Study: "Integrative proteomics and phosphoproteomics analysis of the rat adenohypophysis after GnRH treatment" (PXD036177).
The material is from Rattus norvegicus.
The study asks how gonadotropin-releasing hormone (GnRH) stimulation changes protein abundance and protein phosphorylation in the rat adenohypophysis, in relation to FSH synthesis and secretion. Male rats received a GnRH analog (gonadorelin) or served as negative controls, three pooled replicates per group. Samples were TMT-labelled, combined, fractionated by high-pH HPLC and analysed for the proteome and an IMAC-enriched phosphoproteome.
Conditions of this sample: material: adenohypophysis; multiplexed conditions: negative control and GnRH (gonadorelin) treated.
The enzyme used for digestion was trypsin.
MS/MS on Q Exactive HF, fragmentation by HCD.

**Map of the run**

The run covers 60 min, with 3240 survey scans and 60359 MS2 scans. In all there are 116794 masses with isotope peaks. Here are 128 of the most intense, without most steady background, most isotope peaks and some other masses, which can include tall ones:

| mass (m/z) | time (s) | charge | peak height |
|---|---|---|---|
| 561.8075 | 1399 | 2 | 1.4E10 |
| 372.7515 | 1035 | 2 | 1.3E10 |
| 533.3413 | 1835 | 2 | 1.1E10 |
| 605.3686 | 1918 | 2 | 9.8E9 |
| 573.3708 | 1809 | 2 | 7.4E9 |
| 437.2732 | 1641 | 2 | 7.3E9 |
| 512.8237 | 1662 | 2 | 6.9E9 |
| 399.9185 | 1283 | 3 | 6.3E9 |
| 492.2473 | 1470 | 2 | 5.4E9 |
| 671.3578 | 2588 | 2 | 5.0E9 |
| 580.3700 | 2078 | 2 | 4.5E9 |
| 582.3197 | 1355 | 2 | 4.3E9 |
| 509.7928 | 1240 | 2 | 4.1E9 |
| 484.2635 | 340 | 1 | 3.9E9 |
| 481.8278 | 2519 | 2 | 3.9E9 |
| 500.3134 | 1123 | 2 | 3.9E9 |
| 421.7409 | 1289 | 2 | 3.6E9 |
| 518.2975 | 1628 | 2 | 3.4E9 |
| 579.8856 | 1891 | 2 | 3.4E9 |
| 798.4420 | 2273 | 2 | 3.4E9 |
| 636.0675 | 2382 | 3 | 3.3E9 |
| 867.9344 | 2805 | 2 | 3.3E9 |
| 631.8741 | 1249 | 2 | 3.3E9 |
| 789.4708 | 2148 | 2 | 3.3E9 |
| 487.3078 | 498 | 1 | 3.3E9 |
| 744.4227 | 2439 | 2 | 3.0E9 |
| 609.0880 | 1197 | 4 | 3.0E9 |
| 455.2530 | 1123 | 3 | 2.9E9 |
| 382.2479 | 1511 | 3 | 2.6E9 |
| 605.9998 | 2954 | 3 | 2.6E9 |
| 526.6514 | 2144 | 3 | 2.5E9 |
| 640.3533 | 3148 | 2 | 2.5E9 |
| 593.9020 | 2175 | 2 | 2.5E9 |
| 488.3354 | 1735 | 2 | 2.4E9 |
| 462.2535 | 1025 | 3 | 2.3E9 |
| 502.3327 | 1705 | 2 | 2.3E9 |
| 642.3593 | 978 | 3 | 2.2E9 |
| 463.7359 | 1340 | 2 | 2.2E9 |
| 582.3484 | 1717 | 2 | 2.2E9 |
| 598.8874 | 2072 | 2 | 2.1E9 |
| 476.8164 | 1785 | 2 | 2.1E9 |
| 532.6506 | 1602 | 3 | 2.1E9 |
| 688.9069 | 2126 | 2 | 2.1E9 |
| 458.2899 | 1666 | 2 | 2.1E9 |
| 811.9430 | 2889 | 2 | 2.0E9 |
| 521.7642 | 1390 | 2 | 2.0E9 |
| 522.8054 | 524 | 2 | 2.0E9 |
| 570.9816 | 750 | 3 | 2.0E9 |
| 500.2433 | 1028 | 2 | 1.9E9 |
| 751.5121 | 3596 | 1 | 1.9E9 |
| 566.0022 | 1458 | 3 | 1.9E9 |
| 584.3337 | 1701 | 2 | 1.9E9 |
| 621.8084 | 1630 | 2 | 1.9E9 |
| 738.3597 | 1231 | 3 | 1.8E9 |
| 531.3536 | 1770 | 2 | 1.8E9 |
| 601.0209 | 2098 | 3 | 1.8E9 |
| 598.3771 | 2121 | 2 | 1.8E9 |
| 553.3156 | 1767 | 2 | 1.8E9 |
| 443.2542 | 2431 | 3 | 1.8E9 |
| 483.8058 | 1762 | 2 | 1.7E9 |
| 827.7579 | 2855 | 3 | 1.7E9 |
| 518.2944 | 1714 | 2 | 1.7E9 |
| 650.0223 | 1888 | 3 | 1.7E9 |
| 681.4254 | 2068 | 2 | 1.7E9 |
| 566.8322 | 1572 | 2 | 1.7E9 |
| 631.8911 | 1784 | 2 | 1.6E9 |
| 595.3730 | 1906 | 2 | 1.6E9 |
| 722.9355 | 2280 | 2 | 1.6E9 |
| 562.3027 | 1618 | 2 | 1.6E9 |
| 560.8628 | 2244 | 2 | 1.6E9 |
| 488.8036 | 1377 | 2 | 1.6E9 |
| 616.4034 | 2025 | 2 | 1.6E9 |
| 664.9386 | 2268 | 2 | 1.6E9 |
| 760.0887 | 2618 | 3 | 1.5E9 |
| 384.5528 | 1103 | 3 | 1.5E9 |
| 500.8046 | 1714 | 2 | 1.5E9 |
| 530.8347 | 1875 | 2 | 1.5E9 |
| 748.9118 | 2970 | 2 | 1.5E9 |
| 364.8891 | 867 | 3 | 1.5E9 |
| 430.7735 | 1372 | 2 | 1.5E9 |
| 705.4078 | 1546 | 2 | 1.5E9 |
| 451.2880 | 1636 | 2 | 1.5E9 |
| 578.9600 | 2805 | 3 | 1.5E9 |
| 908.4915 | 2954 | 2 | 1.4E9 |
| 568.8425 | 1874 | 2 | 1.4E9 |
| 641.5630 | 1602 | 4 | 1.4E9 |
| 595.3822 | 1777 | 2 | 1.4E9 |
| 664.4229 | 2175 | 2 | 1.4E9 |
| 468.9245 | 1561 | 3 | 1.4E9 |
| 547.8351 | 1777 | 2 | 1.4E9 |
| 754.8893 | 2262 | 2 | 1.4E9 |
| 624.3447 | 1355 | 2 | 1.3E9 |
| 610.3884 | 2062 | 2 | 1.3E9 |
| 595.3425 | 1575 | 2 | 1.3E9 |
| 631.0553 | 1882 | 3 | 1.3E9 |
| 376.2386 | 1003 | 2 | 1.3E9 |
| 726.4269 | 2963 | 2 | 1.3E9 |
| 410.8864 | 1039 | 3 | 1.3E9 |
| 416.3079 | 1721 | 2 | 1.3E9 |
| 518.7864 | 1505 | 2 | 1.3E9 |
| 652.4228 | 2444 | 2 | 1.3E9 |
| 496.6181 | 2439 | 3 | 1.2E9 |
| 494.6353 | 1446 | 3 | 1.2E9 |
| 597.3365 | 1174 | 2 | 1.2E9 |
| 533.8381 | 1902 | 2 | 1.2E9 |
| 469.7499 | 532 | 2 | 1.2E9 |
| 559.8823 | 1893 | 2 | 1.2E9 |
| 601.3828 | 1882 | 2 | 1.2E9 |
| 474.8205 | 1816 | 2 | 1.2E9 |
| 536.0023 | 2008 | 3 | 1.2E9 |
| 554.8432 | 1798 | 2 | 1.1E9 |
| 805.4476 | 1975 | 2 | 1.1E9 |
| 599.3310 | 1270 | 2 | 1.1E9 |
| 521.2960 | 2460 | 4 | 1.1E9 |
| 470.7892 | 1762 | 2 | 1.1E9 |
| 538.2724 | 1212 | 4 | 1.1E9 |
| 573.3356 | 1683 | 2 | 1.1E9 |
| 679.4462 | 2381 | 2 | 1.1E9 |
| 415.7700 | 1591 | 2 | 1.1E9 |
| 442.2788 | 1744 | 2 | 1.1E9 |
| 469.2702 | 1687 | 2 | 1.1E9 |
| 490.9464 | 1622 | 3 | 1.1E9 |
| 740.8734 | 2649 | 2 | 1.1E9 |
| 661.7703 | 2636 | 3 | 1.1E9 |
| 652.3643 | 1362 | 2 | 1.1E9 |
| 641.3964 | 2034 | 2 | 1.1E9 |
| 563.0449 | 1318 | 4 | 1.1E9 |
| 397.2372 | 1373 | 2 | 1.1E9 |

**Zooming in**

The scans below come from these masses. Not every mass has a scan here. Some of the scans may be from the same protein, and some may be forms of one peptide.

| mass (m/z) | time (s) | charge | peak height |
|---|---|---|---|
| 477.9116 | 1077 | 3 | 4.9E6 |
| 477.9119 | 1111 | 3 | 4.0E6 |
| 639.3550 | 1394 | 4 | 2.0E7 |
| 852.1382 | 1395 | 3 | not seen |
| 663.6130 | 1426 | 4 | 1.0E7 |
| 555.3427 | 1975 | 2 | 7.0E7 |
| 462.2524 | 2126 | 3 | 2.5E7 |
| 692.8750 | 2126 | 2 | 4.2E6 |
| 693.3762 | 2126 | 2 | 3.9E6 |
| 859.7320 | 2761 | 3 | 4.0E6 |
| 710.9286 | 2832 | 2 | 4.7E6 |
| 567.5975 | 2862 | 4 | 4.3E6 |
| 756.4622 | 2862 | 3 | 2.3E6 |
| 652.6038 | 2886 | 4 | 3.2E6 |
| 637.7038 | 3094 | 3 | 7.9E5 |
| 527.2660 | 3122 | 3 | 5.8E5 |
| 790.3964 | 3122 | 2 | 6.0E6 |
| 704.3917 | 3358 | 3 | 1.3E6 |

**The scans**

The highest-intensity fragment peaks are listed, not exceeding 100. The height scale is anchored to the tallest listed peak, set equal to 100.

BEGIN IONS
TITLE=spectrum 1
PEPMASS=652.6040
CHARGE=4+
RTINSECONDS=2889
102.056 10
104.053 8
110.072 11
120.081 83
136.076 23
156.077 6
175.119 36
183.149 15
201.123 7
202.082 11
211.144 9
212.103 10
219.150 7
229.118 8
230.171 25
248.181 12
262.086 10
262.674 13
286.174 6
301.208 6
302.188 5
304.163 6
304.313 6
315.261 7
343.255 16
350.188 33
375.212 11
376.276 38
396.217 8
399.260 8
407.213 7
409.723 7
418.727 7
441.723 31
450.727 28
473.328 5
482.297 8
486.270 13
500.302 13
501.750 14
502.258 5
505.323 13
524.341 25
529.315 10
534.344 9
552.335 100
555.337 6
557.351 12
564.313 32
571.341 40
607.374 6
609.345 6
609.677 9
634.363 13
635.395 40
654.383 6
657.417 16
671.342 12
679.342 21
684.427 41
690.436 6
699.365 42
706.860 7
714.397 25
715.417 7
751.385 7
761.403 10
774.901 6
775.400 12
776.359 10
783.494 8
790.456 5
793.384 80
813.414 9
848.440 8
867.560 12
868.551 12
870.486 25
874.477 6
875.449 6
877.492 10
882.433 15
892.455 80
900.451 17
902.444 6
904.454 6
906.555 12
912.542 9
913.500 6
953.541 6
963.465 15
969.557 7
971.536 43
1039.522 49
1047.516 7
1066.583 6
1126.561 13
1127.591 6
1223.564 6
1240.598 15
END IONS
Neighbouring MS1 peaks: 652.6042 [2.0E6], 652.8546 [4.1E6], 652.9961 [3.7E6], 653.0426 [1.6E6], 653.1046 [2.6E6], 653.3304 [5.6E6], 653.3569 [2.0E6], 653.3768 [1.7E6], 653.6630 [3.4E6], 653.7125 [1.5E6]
Fragment ions: 175.119 [y1+]; 635.395 [y5+]; 906.555 [y8+]; 774.901 [y14++]; 848.440 [y15++]; 301.208 [b1+]; 500.302 [b3+]; 571.341 [b4+]; 684.427 [b5+]; 783.494 [b6+]; 912.542 [b7+]; 482.297 [b3-H2O+]; 102.056 [Imm-E]; 110.072 [Imm-H]; 120.081 [Imm-F]; 230.171 [tag ion]
First choice: [TMT6plex]-AQAALVEFGADFDHSAIPIHIR (very likely, 90%)
Protein: PNMA family member 8B (Pnma8b, D3ZQN3)

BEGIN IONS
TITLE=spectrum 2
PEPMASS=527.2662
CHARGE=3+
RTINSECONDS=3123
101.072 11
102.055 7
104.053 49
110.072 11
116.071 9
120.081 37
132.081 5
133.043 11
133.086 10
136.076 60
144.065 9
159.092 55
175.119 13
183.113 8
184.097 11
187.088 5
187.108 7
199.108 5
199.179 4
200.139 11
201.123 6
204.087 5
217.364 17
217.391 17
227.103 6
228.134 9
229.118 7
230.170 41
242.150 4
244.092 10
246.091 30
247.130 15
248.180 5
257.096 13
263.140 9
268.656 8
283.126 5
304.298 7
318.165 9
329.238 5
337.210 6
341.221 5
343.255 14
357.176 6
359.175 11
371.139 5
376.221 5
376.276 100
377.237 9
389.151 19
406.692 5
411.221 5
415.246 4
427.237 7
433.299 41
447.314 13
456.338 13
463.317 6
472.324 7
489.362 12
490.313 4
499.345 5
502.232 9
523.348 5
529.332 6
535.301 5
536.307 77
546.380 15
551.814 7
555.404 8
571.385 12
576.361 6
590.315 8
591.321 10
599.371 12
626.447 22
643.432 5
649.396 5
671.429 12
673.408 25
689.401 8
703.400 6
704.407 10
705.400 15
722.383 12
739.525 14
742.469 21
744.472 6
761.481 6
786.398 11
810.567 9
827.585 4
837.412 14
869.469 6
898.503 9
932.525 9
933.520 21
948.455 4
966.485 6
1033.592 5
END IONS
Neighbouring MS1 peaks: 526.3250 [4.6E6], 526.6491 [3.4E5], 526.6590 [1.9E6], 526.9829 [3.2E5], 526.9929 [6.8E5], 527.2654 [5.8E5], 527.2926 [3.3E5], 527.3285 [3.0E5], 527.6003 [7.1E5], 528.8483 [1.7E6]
Fragment ions: 376.276 [y1+]; 536.307 [y2+]; 268.656 [y2++]; 722.383 [y3+]; 837.412 [y4+]; 144.065 [b1+]; 389.151 [b3+]; 502.232 [b4+]; 257.096 [b2-H2O+]; 371.139 [b3-H2O+]; 116.071 [a1+]; 341.221 [NLL internal]; 357.176 [LQD internal]; 359.175 [MNL internal]; 101.072 [Imm-Q]; 104.053 [Imm-M]; 133.043 [Imm-C(cam)]; 159.092 [Imm-W]; 230.170 [tag ion]
First choice: [Acetyl]-TMNLLQDWC[Carbamidomethyl]K[TMT6plex] (near certain, 99%)
Protein: PNMA family member 8B (Pnma8b, D3ZQN3)

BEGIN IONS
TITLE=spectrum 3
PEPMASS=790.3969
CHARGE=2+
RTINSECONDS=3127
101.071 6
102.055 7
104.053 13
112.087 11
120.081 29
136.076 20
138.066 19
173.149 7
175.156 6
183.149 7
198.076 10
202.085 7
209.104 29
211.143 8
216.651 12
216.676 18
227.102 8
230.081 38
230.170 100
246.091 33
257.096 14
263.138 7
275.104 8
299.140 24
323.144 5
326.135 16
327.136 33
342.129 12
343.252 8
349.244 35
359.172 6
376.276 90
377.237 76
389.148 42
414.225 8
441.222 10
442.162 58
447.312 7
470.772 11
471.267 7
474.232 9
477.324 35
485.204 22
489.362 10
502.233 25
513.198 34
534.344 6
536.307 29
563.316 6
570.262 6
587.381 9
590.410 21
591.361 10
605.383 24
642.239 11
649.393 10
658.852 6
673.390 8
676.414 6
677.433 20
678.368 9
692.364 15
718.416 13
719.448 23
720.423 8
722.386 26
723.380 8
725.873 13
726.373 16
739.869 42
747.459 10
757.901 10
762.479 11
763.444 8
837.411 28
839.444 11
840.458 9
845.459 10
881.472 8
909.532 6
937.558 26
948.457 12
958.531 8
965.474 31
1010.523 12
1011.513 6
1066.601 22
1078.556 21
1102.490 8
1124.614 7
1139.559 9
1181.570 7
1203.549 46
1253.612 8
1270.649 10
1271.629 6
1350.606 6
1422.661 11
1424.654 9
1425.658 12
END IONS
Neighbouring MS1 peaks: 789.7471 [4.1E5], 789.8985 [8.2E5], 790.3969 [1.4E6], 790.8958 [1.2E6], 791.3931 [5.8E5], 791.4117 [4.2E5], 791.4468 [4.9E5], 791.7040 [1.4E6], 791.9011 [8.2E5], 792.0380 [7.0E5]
Same neutral mass as scan 2, in a different charge state and at about the same time. Shared peaks include that scan's b3+, b4+, y1+, y2+, y3+ and y4+.
Fragment ions: 376.276 [y1+]; 536.307 [y2+]; 722.386 [y3+]; 837.411 [y4+]; 965.474 [y5+]; 1078.556 [y6+]; 275.104 [b2+]; 389.148 [b3+]; 502.233 [b4+]; 474.232 [y5-H2O++]; 257.096 [b2-H2O+]; 485.204 [b4-NH3+]; 359.172 [MNL internal]; 101.071 [Imm-Q]; 104.053 [Imm-M]; 230.170 [tag ion]
First choice: [Acetyl]-TMNLLQDWC[Carbamidomethyl]K[TMT6plex] (near certain, 99%)
Protein: PNMA family member 8B (Pnma8b, D3ZQN3)

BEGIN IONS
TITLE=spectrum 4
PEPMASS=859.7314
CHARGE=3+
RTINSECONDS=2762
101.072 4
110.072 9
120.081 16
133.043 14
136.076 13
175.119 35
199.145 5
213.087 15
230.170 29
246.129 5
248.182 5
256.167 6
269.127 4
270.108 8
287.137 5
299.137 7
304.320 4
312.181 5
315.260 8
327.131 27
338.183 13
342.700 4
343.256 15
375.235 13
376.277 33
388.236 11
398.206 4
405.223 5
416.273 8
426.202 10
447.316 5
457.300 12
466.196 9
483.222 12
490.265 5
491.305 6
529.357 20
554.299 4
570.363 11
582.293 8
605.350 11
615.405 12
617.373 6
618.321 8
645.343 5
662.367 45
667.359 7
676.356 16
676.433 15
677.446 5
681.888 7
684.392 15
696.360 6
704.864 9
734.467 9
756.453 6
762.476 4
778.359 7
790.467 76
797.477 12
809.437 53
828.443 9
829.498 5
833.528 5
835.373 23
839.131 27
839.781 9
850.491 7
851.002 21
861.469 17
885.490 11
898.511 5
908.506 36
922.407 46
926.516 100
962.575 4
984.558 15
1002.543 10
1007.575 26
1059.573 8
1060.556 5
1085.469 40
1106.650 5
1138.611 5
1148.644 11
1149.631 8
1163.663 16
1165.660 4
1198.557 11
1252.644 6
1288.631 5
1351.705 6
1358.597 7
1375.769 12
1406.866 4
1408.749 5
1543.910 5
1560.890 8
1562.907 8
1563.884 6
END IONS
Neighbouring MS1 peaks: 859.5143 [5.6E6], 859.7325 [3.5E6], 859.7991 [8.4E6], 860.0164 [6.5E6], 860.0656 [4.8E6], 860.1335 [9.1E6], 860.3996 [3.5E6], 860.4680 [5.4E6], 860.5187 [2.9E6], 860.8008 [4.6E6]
Fragment ions: 175.119 [y1+]; 375.235 [y3+]; 490.265 [y4+]; 618.321 [y5+]; 778.359 [y6+]; 835.373 [y7+]; 922.407 [y8+]; 1085.469 [y9+]; 1198.557 [y10+]; 1358.597 [y11+]; 416.273 [b2+]; 529.357 [b3+]; 676.433 [b4+]; 790.467 [b5+]; 1002.543 [b7+]; 1059.573 [b8+]; 762.476 [a5+]; 270.108 [PDG internal]; 327.131 [NPD internal]; 101.072 [Imm-Q]; 120.081 [Imm-F]; 133.043 [Imm-C(cam)]; 136.076 [Imm-Y]; 230.170 [tag ion]
First choice: [TMT6plex]-SVLFNPDGC[Carbamidomethyl]C[Carbamidomethyl]LYSGC[Carbamidomethyl]QDSLR (near certain, 99%)
Protein: Katanin p80 WD40 repeat-containing subunit B1 (Katnb1, A0A0G2JX20)
Likely co-fragmented peptide: [TMT6plex]-LNLGEEVPVIIHR (2+, m/z 859.52): 312.181 [y2+]; 457.300 [b2+]; 734.467 [y6+]; 756.453 [b5+]; 885.490 [b6+]; 962.575 [y8+]; 984.558 [b7+]; 1148.644 [y10+]; 1375.769 [y12+]; 1543.910 [b12+]

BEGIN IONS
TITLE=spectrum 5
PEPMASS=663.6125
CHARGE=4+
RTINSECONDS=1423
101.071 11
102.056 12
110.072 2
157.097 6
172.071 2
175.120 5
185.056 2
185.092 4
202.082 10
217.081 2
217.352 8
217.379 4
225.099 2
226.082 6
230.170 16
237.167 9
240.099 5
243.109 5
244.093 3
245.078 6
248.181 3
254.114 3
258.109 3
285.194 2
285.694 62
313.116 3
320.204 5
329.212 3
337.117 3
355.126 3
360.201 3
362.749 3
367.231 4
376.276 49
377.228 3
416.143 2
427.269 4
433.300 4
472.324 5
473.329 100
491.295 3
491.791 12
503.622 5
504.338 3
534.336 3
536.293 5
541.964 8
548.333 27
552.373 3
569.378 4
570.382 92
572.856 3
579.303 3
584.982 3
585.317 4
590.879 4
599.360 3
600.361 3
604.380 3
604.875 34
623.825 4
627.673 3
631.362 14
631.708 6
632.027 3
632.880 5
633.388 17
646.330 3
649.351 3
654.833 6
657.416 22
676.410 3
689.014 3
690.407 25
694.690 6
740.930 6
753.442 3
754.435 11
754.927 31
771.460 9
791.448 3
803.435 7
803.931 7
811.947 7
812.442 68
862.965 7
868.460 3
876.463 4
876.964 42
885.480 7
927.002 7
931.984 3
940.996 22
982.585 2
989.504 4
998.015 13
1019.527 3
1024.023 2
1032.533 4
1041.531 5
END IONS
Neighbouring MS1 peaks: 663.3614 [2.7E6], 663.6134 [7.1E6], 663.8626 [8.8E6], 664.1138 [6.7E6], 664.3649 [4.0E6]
Fragment ions: 376.276 [y1+]; 473.329 [y2+]; 237.167 [y2++]; 570.382 [y3+]; 285.694 [y3++]; 657.416 [y4+]; 329.212 [y4++]; 771.460 [y5+]; 367.231 [b1+]; 362.749 [b2++]; 427.269 [b3++]; 491.791 [b4++]; 548.333 [b5++]; 604.875 [b6++]; 633.388 [b7++]; 690.407 [b8++]; 754.927 [b9++]; 503.622 [b9+++]; 812.442 [b10++]; 541.964 [b10+++]; 876.964 [b11++]; 584.982 [b11+++]; 940.996 [b12++]; 998.015 [b13++]; 1041.531 [b14++]; 694.690 [b14+++]; 552.373 [y3-H2O+]; 320.204 [y4-H2O++]; 753.442 [y5-H2O+]; 754.435 [y5-NH3+]; 377.228 [y5-H2O++]; 803.435 [b10-H2O++]; 803.931 [b10-NH3++]; 931.984 [b12-H2O++]; 989.504 [b13-NH3++]; 1032.533 [b14-H2O++]; 157.097 [SP-CO internal]; 172.071 [GN internal]; 185.092 [SP internal]; 202.082 [NS internal]; 217.081 [ED-CO internal]; 226.082 [NE-H2O internal]; 240.099 [EQ-H2O internal]; 243.109 [QN internal]; 244.093 [NE internal]; 245.078 [ED internal]; 258.109 [EQ internal]; 416.143 [GNED internal]; 101.071 [Imm-Q]; 102.056 [Imm-E]; 110.072 [Imm-H]; 230.170 [tag ion]; 585.317 [b11+++ M+1]
First choice: [TMT6plex]-HK[TMT6plex]EELLGNEDEQNSPPK[TMT6plex] (near certain, 99%)
Protein: Sister chromatid cohesion protein PDS5 homolog B (Pds5b, Q6TRW4)

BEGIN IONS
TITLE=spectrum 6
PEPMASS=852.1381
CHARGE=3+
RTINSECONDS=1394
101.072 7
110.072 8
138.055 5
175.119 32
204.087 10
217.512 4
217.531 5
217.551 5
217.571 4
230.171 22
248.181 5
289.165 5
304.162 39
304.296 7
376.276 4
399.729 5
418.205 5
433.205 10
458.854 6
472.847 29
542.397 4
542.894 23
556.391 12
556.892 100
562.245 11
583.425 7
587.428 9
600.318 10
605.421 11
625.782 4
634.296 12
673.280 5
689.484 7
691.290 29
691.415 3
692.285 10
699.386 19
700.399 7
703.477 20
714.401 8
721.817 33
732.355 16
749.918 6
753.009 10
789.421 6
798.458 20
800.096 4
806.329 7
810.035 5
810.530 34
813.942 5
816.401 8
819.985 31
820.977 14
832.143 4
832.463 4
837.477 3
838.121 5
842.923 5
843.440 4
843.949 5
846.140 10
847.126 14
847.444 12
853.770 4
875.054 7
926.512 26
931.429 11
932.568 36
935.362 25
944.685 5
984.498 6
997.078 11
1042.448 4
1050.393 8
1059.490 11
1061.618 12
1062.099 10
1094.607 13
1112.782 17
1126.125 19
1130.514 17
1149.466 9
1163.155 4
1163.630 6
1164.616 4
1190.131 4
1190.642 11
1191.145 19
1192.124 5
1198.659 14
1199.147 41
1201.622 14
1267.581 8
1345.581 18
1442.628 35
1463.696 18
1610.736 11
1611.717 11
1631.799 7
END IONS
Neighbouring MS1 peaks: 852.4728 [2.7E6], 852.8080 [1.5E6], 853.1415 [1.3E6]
Fragment ions: 175.119 [y1+]; 304.162 [y2+]; 433.205 [y3+]; 562.245 [y4+]; 691.290 [y5+]; 806.329 [y6+]; 935.362 [y7+]; 1050.393 [y8+]; 1149.466 [y9+]; 1345.581 [y11+]; 673.280 [y11++]; 1442.628 [y12+]; 721.817 [y12++]; 1610.736 [y14+]; 984.498 [y15++]; 587.428 [b1+]; 944.685 [b2+]; 472.847 [b2++]; 1112.782 [b4+]; 556.892 [b4++]; 605.421 [b5++]; 703.477 [b7++]; 753.009 [b8++]; 810.530 [b9++]; 875.054 [b10++]; 932.568 [b11++]; 997.078 [b12++]; 1061.618 [b13++]; 1126.125 [b14++]; 1190.642 [b15++]; 846.140 [precursor-H2O+++]; 230.171 [tag ion]; 1191.145 [b15++ M+1]
First choice: [TMT6plex]-K[TMT6plex]K[TMT6plex]PAPPVVDEDEEEER (near certain, 99%)
Protein: Sister chromatid cohesion protein PDS5 homolog B (Pds5b, Q6TRW4)

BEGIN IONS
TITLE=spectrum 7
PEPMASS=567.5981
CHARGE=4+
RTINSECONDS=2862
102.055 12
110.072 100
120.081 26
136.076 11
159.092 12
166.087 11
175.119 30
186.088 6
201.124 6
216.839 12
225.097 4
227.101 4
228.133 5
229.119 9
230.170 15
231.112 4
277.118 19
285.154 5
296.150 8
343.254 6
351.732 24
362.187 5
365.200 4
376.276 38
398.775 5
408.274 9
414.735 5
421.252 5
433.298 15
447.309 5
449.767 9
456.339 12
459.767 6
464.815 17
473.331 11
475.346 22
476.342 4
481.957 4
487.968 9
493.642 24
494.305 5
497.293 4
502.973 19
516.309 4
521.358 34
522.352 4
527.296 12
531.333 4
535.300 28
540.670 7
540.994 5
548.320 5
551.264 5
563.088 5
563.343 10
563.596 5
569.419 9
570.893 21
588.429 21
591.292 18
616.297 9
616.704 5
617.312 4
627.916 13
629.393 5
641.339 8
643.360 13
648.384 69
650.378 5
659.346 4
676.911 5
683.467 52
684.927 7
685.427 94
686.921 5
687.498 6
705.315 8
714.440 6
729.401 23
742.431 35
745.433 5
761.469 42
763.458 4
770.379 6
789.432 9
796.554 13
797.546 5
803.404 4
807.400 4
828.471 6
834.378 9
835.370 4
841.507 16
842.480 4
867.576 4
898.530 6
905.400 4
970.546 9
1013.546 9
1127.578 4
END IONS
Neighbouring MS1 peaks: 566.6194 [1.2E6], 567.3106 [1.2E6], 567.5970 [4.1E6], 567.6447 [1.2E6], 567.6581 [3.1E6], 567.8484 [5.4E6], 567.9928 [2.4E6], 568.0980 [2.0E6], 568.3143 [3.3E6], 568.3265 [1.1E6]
Fragment ions: 175.119 [y1+]; 421.252 [y3+]; 535.300 [y4+]; 648.384 [y5+]; 761.469 [y6+]; 898.530 [y7+]; 449.767 [y7++]; 1013.546 [y8+]; 351.732 [b2++]; 408.274 [b3++]; 464.815 [b4++]; 521.358 [b5++]; 570.893 [b6++]; 627.916 [b7++]; 685.427 [b8++]; 502.973 [b9+++]; 540.670 [b10+++]; 676.911 [b8-NH3++]; 563.343 [precursor-NH3++++]; 201.124 [DI-CO internal]; 228.133 [LN internal]; 229.119 [DI internal]; 110.072 [Imm-H]; 120.081 [Imm-F]; 230.170 [tag ion]; 563.596 [precursor-NH3++++ M+1]
First choice: [TMT6plex]-K[TMT6plex]DILLVNDHLLNFVR (near certain, 99%)
Protein: Sister chromatid cohesion protein PDS5 homolog B (Pds5b, Q6TRW4)

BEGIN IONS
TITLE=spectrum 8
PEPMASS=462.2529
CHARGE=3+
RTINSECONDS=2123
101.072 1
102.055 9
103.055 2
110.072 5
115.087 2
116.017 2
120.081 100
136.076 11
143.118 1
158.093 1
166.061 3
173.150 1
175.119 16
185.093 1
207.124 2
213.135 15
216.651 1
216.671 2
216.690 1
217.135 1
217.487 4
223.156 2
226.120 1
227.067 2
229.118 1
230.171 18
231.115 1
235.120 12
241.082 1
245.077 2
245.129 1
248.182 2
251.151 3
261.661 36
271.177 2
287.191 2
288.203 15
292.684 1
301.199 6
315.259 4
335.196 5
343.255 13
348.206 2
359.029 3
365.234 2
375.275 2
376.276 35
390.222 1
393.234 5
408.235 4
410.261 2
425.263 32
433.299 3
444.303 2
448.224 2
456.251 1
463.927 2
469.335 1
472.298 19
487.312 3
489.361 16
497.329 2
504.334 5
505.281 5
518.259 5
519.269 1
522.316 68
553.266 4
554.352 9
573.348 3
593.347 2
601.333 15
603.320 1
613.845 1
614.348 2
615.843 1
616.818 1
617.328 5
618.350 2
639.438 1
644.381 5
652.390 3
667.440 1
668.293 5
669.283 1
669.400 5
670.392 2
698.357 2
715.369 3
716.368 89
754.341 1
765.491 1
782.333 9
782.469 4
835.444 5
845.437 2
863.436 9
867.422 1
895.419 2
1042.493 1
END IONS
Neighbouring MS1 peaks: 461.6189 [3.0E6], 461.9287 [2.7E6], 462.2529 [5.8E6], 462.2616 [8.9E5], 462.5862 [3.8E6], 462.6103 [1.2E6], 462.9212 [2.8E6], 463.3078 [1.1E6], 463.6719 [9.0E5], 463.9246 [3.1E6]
Fragment ions: 175.119 [y1+]; 288.203 [y2+]; 425.263 [y3+]; 213.135 [y3++]; 522.316 [y4+]; 261.661 [y4++]; 335.196 [y5++]; 1042.493 [y8+]; 343.255 [b1+]; 472.298 [b2+]; 716.368 [b4+]; 863.436 [b5+]; 158.093 [y1-NH3+]; 271.177 [y2-NH3+]; 408.235 [y3-NH3+]; 448.224 [y7-H2O++]; 698.357 [b4-H2O+]; 315.259 [a1+]; 444.303 [a2+]; 573.348 [a3+]; 835.444 [a5+]; 456.251 [precursor-H2O+++]; 207.124 [PH-CO internal]; 217.135 [FP-CO internal]; 223.156 [HI-CO internal]; 227.067 [ED-H2O internal]; 235.120 [PH internal]; 245.077 [ED internal]; 245.129 [FP internal]; 251.151 [HI internal]; 348.206 [PHI internal]; 102.055 [Imm-E]; 110.072 [Imm-H]; 120.081 [Imm-F]; 230.171 [tag ion]
First choice: [TMT6plex]-IEEDFPHIR (near certain, 99%)
Protein: Sister chromatid cohesion protein PDS5 homolog B (Pds5b, Q6TRW4)

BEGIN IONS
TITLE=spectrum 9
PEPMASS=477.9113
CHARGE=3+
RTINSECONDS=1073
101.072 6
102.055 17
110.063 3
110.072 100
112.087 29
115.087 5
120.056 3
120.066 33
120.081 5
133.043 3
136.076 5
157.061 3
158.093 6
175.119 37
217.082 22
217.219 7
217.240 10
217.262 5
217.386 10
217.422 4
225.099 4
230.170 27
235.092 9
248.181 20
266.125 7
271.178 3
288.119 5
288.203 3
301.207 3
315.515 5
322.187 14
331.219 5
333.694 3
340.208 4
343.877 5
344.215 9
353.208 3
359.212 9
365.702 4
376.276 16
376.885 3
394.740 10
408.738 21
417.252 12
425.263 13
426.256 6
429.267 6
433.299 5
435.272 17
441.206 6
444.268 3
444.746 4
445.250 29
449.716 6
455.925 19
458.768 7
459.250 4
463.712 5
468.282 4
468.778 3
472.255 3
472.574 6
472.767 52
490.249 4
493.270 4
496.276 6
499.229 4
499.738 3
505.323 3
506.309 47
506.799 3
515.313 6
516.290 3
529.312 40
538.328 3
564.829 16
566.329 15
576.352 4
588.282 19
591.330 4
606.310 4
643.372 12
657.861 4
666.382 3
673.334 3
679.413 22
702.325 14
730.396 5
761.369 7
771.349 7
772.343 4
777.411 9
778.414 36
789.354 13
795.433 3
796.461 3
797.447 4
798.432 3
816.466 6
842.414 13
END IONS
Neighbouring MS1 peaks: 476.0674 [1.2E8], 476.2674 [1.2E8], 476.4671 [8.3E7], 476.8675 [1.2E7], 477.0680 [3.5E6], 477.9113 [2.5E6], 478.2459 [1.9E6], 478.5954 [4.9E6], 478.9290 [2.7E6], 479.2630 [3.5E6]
Fragment ions: 175.119 [y1+]; 288.203 [y2+]; 435.272 [y3+]; 506.309 [y4+]; 643.372 [y5+]; 322.187 [y5++]; 730.396 [y6+]; 365.702 [y6++]; 344.215 [b1+]; 588.282 [b3+]; 702.325 [b4+]; 789.354 [b5+]; 463.712 [b6++]; 499.229 [b7++]; 158.093 [y1-NH3+]; 271.178 [y2-NH3+]; 771.349 [b5-H2O+]; 102.055 [Imm-E]; 110.072 [Imm-H]; 112.087 [Imm-R-NH3]; 120.081 [Imm-F]; 230.170 [tag ion]
First choice: [TMT6plex]-NEN[Deamidated]NSHAFIR (very likely, 90%)
Protein: Sister chromatid cohesion protein PDS5 homolog B (Pds5b, Q6TRW4)

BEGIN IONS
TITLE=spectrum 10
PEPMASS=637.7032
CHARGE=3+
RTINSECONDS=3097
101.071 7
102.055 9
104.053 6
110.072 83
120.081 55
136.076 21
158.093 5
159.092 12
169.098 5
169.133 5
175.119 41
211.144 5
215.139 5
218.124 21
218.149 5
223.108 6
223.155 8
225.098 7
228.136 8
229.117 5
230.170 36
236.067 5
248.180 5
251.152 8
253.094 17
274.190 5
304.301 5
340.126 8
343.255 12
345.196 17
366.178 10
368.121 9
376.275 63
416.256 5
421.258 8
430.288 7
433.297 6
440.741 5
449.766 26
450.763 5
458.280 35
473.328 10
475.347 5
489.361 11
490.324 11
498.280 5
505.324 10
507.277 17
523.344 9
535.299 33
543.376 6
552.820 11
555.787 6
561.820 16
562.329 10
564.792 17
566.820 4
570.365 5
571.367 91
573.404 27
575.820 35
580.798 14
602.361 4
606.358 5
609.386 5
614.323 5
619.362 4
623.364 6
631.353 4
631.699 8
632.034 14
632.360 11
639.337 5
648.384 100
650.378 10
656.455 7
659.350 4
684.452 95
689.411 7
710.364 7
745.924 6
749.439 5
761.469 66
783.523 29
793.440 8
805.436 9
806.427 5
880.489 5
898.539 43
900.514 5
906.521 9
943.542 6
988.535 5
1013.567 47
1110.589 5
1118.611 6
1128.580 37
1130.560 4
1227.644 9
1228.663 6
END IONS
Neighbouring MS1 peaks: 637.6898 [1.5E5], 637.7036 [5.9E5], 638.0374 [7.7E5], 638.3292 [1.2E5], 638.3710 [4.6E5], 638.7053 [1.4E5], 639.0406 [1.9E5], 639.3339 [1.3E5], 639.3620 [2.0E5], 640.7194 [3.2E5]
Relative to scan 7, the neutral mass is about 356.28 Da lighter. The peaks in common include scan 7's y1+, y3+, y4+, y5+, y6+ and y7++.
Fragment ions: 175.119 [y1+]; 274.190 [y2+]; 421.258 [y3+]; 535.299 [y4+]; 648.384 [y5+]; 761.469 [y6+]; 449.766 [y7++]; 507.277 [y8++]; 1128.580 [y9+]; 564.792 [y9++]; 1227.644 [y10+]; 614.323 [y10++]; 345.196 [b1+]; 458.280 [b2+]; 571.367 [b3+]; 684.452 [b4+]; 783.523 [b5+]; 898.539 [b6+]; 1013.567 [b7+]; 575.820 [b8++]; 632.360 [b9++]; 745.924 [b11++]; 158.093 [y1-NH3+]; 631.353 [y5-NH3+]; 498.280 [y8-H2O++]; 555.787 [y9-H2O++]; 566.820 [b8-H2O++]; 623.364 [b9-H2O++]; 430.288 [a2+]; 543.376 [a3+]; 656.455 [a4+]; 631.699 [precursor-H2O+++]; 632.034 [precursor-NH3+++]; 223.155 [HL-CO internal]; 225.098 [DH-CO internal]; 228.136 [LN internal]; 251.152 [HL internal]; 253.094 [DH internal]; 366.178 [DHL internal]; 368.121 [N[Deamidated]DH internal]; 110.072 [Imm-H]; 120.081 [Imm-F]; 230.170 [tag ion]
First choice: [TMT6plex]-DILLVN[Deamidated]DHLLNFVR (near certain, 98%)
Protein: Sister chromatid cohesion protein PDS5 homolog B (Pds5b, Q6TRW4)

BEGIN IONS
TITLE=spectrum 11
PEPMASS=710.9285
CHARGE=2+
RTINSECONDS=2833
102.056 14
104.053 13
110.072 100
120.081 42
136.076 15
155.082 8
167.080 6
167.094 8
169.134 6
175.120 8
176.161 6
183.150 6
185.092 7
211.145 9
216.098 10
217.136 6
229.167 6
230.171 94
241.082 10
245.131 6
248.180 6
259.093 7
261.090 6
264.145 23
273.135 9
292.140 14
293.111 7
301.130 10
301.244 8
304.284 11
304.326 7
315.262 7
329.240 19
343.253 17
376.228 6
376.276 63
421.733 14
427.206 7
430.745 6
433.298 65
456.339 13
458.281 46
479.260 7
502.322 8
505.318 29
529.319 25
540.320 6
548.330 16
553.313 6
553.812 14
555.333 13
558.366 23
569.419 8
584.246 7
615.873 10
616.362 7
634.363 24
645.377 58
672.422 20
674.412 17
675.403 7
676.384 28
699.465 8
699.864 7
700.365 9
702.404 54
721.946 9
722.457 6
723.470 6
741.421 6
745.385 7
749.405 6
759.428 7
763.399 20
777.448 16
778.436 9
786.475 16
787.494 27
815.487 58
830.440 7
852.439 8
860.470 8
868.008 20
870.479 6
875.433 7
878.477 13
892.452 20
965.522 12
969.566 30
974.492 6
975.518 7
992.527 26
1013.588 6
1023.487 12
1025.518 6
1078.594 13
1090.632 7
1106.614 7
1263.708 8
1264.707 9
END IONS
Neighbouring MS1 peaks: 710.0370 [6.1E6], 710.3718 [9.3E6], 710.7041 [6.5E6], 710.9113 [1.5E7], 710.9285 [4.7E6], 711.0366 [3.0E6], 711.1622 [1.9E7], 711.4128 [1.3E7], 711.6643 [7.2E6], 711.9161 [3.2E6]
Fragment ions: 376.276 [y1+]; 505.318 [y2+]; 634.363 [y3+]; 852.439 [y5+]; 965.522 [y6+]; 1078.594 [y7+]; 343.253 [b1+]; 456.339 [b2+]; 569.419 [b3+]; 787.494 [b5+]; 616.362 [y3-H2O+]; 315.262 [a1+]; 702.404 [precursor-NH3++]; 102.056 [Imm-E]; 104.053 [Imm-M]; 230.171 [tag ion]
First choice: [TMT6plex]-ILIM[Oxidation]AEEK[TMT6plex] (near certain, 99%)
Protein: Maestro heat-like repeat family member 2B (Mroh2b, A0A8J8YRC8)
Likely co-fragmented peptide: [TMT6plex]-VAEFTTNLMEEEEK[TMT6plex] (3+, m/z 710.04): 529.319 [b3+]; 676.384 [b4+]; 763.399 [y4+]; 878.477 [b6+]; 892.452 [y5+]; 992.527 [b7+]; 1023.487 [y6+]

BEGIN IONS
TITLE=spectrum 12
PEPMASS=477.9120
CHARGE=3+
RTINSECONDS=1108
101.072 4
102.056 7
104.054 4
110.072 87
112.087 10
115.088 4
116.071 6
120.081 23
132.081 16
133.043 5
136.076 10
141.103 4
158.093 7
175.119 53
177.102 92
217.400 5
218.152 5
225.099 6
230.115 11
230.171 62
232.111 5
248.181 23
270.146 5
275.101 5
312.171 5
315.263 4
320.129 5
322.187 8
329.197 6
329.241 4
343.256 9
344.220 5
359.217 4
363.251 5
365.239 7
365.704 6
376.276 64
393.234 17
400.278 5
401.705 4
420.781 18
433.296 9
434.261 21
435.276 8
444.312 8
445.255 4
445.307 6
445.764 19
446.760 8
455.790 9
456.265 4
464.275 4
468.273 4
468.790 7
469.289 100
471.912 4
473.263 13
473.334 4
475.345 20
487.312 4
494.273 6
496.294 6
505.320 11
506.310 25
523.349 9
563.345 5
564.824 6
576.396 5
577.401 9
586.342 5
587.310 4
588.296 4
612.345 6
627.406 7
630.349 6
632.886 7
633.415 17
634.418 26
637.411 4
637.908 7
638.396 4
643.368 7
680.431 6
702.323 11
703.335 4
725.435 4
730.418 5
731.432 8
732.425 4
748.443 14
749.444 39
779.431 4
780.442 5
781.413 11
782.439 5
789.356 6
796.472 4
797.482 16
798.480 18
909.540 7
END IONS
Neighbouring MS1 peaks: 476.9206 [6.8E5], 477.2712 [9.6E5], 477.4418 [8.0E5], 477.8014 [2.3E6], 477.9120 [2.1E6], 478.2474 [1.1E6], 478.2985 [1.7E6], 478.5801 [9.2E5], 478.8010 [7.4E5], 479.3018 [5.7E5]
Same precursor as scan 9. A modification may sit on another residue here, which would move the fragments between the two sites. The peaks in common include that scan's b4+, b5+, y1+, y3+, y4+, y5+, y5++ and y6++.
Fragment ions: 175.119 [y1+]; 435.276 [y3+]; 506.310 [y4+]; 643.368 [y5+]; 322.187 [y5++]; 365.704 [y6++]; 473.263 [b2+]; 587.310 [b3+]; 702.323 [b4+]; 789.356 [b5+]; 158.093 [y1-NH3+]; 445.255 [a2+]; 471.912 [precursor-H2O+++]; 102.056 [Imm-E]; 110.072 [Imm-H]; 112.087 [Imm-R-NH3]; 120.081 [Imm-F]; 230.171 [tag ion]
First choice: [TMT6plex]-NENN[Deamidated]SHAFIR (very likely, 85%) / [TMT6plex]-NEN[Deamidated]NSHAFIR (long shot, 10%)
Too few site-determining ions to place the modification firmly.
Protein: Sister chromatid cohesion protein PDS5 homolog B (Pds5b, Q6TRW4)

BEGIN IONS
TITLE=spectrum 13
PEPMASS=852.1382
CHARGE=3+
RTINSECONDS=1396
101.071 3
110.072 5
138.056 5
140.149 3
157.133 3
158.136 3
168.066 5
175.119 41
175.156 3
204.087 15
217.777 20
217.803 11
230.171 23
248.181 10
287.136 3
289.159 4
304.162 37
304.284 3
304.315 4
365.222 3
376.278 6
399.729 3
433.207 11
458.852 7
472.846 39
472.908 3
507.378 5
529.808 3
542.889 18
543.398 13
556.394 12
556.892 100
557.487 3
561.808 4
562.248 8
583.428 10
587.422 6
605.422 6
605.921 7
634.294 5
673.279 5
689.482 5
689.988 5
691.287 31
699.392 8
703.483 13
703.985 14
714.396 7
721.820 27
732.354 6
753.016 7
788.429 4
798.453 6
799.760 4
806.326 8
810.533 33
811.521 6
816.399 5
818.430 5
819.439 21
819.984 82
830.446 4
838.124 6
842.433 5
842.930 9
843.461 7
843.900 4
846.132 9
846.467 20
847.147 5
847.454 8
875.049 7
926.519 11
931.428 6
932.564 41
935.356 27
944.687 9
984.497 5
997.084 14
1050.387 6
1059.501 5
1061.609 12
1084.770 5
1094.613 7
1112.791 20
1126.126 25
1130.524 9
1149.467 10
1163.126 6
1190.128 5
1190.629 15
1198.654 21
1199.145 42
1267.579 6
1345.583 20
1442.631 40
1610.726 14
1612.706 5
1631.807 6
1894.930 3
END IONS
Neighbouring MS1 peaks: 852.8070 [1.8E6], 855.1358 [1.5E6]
Same precursor as scan 6 and at about the same time. The peaks in common include that scan's y7+, y8+, y9+, y11+, y12+, y12++, y14+ and y15++.
Fragment ions: 175.119 [y1+]; 304.162 [y2+]; 433.207 [y3+]; 562.248 [y4+]; 691.287 [y5+]; 806.326 [y6+]; 935.356 [y7+]; 1050.387 [y8+]; 1149.467 [y9+]; 1345.583 [y11+]; 1442.631 [y12+]; 721.820 [y12++]; 1610.726 [y14+]; 984.497 [y15++]; 587.422 [b1+]; 944.687 [b2+]; 472.846 [b2++]; 1112.791 [b4+]; 556.892 [b4++]; 605.422 [b5++]; 703.483 [b7++]; 753.016 [b8++]; 810.533 [b9++]; 875.049 [b10++]; 932.564 [b11++]; 997.084 [b12++]; 1061.609 [b13++]; 1126.126 [b14++]; 1190.629 [b15++]; 287.136 [y2-NH3+]; 846.132 [precursor-H2O+++]; 846.467 [precursor-NH3+++]; 365.222 [APPV internal]; 230.171 [tag ion]; 605.921 [b5++ M+1]; 703.985 [b7++ M+1]
First choice: [TMT6plex]-K[TMT6plex]K[TMT6plex]PAPPVVDEDEEEER (near certain, 99%)
Protein: Sister chromatid cohesion protein PDS5 homolog B (Pds5b, Q6TRW4)

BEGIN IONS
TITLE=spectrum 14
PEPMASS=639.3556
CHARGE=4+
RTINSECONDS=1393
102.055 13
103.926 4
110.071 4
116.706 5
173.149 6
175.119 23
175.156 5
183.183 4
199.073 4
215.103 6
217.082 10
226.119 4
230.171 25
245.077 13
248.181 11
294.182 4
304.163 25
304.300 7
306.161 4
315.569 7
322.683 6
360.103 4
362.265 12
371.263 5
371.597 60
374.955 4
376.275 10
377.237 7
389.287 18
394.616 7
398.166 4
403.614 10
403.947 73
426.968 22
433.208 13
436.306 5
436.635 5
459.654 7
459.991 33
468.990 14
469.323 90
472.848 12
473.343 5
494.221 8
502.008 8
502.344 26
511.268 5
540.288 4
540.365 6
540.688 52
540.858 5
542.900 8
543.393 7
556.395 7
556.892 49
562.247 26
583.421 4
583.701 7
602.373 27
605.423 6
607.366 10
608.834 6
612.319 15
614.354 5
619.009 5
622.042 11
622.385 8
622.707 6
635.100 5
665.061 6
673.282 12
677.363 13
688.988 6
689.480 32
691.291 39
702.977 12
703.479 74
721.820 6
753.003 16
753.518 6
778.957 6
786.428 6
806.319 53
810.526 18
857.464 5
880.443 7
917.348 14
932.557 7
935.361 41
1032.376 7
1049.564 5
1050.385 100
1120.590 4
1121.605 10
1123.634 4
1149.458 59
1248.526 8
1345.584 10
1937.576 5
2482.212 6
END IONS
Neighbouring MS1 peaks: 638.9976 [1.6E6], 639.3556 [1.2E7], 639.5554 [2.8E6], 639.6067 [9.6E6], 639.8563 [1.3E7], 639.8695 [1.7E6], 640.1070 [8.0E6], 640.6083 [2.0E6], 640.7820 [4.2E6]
Same neutral mass as scan 13, in a different charge state and at about the same time. Shared peaks include that scan's y4+, y5+, y6+, y7+, y8+, y9+, y11+ and y12++.
Fragment ions: 175.119 [y1+]; 304.163 [y2+]; 433.208 [y3+]; 562.247 [y4+]; 691.291 [y5+]; 806.319 [y6+]; 935.361 [y7+]; 1050.385 [y8+]; 1149.458 [y9+]; 1248.526 [y10+]; 1345.584 [y11+]; 721.820 [y12++]; 472.848 [b2++]; 315.569 [b2+++]; 556.892 [b4++]; 371.597 [b4+++]; 605.423 [b5++]; 403.947 [b5+++]; 436.306 [b6+++]; 703.479 [b7++]; 469.323 [b7+++]; 502.344 [b8+++]; 810.526 [b9++]; 540.688 [b9+++]; 583.701 [b10+++]; 932.557 [b11++]; 622.042 [b11+++]; 665.061 [b12+++]; 917.348 [y7-H2O+]; 1032.376 [y8-H2O+]; 635.100 [precursor-NH3++++]; 215.103 [VD internal]; 217.082 [DE-CO internal]; 245.077 [DE internal]; 294.182 [PPV internal]; 360.103 [DED internal]; 102.055 [Imm-E]; 230.171 [tag ion]
First choice: [TMT6plex]-K[TMT6plex]K[TMT6plex]PAPPVVDEDEEEER (near certain, 99%)
Protein: Sister chromatid cohesion protein PDS5 homolog B (Pds5b, Q6TRW4)

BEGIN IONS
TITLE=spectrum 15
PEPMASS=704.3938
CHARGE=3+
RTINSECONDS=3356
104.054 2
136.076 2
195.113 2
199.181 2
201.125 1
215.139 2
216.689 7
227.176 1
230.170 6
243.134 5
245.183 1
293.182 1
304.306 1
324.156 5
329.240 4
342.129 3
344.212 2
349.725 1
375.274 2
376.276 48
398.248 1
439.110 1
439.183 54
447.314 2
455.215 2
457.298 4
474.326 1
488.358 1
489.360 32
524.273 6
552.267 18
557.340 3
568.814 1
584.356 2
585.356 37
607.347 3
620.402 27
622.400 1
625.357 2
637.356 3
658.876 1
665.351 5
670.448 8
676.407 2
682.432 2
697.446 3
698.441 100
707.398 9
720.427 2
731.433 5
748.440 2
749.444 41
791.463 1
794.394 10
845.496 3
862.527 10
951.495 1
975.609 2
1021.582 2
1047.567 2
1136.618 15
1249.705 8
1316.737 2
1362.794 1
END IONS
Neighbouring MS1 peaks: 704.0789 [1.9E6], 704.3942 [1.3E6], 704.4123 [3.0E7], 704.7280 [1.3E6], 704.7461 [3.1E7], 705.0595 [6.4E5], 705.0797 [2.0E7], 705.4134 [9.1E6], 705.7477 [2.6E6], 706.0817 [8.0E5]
Fragment ions: 376.276 [y1+]; 447.314 [y2+]; 607.347 [y3+]; 720.427 [y4+]; 791.463 [y5+]; 951.495 [y6+]; 682.432 [b4+]; 845.496 [b5+]; 1047.567 [b7+]; 104.054 [Imm-M]; 136.076 [Imm-Y]; 230.170 [tag ion]
First choice: [TMT6plex]-LPLEYMAIC[Carbamidomethyl]ALC[Carbamidomethyl]AK[TMT6plex] (very likely, 90%)
Protein: Sister chromatid cohesion protein PDS5 homolog B (Pds5b, Q6TRW4)
Likely co-fragmented peptide: [TMT6plex]-NLQIPPEDLIEMLK[TMT6plex] (3+, m/z 704.41): 457.298 [b2+]; 489.360 [y2+]; 585.356 [b3+]; 620.402 [y3+]; 698.441 [b4+]; 749.444 [y4+]; 862.527 [y5+]; 975.609 [y6+]; 1021.582 [b7+]; 1136.618 [b8+]; 1249.705 [b9+]; 1316.737 [y9+]

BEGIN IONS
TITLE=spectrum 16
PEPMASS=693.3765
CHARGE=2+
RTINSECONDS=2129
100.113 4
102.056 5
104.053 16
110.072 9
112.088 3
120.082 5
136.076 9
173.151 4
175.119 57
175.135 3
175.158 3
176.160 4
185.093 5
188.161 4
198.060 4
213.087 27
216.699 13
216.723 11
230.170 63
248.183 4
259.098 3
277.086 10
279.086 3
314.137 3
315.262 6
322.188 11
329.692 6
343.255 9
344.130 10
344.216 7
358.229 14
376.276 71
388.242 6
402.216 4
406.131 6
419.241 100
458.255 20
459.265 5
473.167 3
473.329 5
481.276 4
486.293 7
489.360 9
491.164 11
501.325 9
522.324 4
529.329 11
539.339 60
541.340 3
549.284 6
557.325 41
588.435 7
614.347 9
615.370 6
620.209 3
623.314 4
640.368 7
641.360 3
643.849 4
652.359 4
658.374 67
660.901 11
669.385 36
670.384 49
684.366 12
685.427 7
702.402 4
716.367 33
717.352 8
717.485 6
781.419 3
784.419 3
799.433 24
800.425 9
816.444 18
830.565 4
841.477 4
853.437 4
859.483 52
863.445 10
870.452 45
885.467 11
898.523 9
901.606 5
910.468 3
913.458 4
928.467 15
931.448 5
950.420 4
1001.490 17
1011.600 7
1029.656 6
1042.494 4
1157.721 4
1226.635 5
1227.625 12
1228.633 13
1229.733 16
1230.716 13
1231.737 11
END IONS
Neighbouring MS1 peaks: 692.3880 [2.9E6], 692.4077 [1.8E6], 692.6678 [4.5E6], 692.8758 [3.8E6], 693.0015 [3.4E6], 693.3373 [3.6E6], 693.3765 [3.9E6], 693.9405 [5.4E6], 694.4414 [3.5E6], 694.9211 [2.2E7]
Fragment ions: 175.119 [y1+]; 522.324 [y4+]; 669.385 [y5+]; 784.419 [y6+]; 913.458 [y7+]; 1042.494 [y8+]; 343.255 [b1+]; 716.367 [b4+]; 863.445 [b5+]; 549.284 [b7++]; 652.359 [y5-NH3+]; 315.262 [a1+]; 684.366 [precursor-NH3++]; 102.056 [Imm-E]; 110.072 [Imm-H]; 112.088 [Imm-R-NH3]; 120.082 [Imm-F]; 230.170 [tag ion]; 670.384 [y5+ M+1]
First choice: [TMT6plex]-IEEDFPHIR via the M+1 peak (near certain, 99%)
Protein: Sister chromatid cohesion protein PDS5 homolog B (Pds5b, Q6TRW4)

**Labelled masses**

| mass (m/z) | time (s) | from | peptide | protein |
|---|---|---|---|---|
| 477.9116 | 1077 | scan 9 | [TMT6plex]-NEN[Deamidated]NSHAFIR | Pds5b |
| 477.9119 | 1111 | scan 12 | [TMT6plex]-NENN[Deamidated]SHAFIR (site uncertain) | Pds5b |
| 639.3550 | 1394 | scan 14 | [TMT6plex]-K[TMT6plex]K[TMT6plex]PAPPVVDEDEEEER | Pds5b |
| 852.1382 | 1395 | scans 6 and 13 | [TMT6plex]-K[TMT6plex]K[TMT6plex]PAPPVVDEDEEEER | Pds5b |
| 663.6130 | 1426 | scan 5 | [TMT6plex]-HK[TMT6plex]EELLGNEDEQNSPPK[TMT6plex] | Pds5b |
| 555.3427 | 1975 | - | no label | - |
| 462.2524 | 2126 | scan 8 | [TMT6plex]-IEEDFPHIR | Pds5b |
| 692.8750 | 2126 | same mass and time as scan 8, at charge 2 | [TMT6plex]-IEEDFPHIR | Pds5b |
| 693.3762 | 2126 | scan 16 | [TMT6plex]-IEEDFPHIR via the M+1 peak | Pds5b |
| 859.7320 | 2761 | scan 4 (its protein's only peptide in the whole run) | [TMT6plex]-SVLFNPDGC[Carbamidomethyl]C[Carbamidomethyl]LYSGC[Carbamidomethyl]QDSLR | Katnb1 (rests on one peptide) |
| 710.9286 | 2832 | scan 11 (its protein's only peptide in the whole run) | [TMT6plex]-ILIM[Oxidation]AEEK[TMT6plex] | Mroh2b (rests on one peptide) |
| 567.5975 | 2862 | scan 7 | [TMT6plex]-K[TMT6plex]DILLVNDHLLNFVR | Pds5b |
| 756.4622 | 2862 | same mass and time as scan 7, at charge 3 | [TMT6plex]-K[TMT6plex]DILLVNDHLLNFVR | Pds5b |
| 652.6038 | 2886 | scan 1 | [TMT6plex]-AQAALVEFGADFDHSAIPIHIR | Pnma8b |
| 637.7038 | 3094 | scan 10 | [TMT6plex]-DILLVN[Deamidated]DHLLNFVR | Pds5b |
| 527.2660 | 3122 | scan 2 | [Acetyl]-TMNLLQDWC[Carbamidomethyl]K[TMT6plex] | Pnma8b |
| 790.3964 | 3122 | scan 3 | [Acetyl]-TMNLLQDWC[Carbamidomethyl]K[TMT6plex] | Pnma8b |
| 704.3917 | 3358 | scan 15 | [TMT6plex]-LPLEYMAIC[Carbamidomethyl]ALC[Carbamidomethyl]AK[TMT6plex] | Pds5b |

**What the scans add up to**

- Scans 1, 2 and 3: 2 peptides of PNMA family member 8B (Pnma8b, D3ZQN3). These scans cover residues 2-11 and 62-83 of its 667 residues.
- Scans 5, 6, 7, 8, 9, 10, 12, 13, 14, 15 and 16: 7 peptides of Sister chromatid cohesion protein PDS5 homolog B (Pds5b, Q6TRW4). These scans cover residues 380-394, 699-707, 935-948, 1032-1041, 1270-1286 and 1316-1331 of its 1447 residues.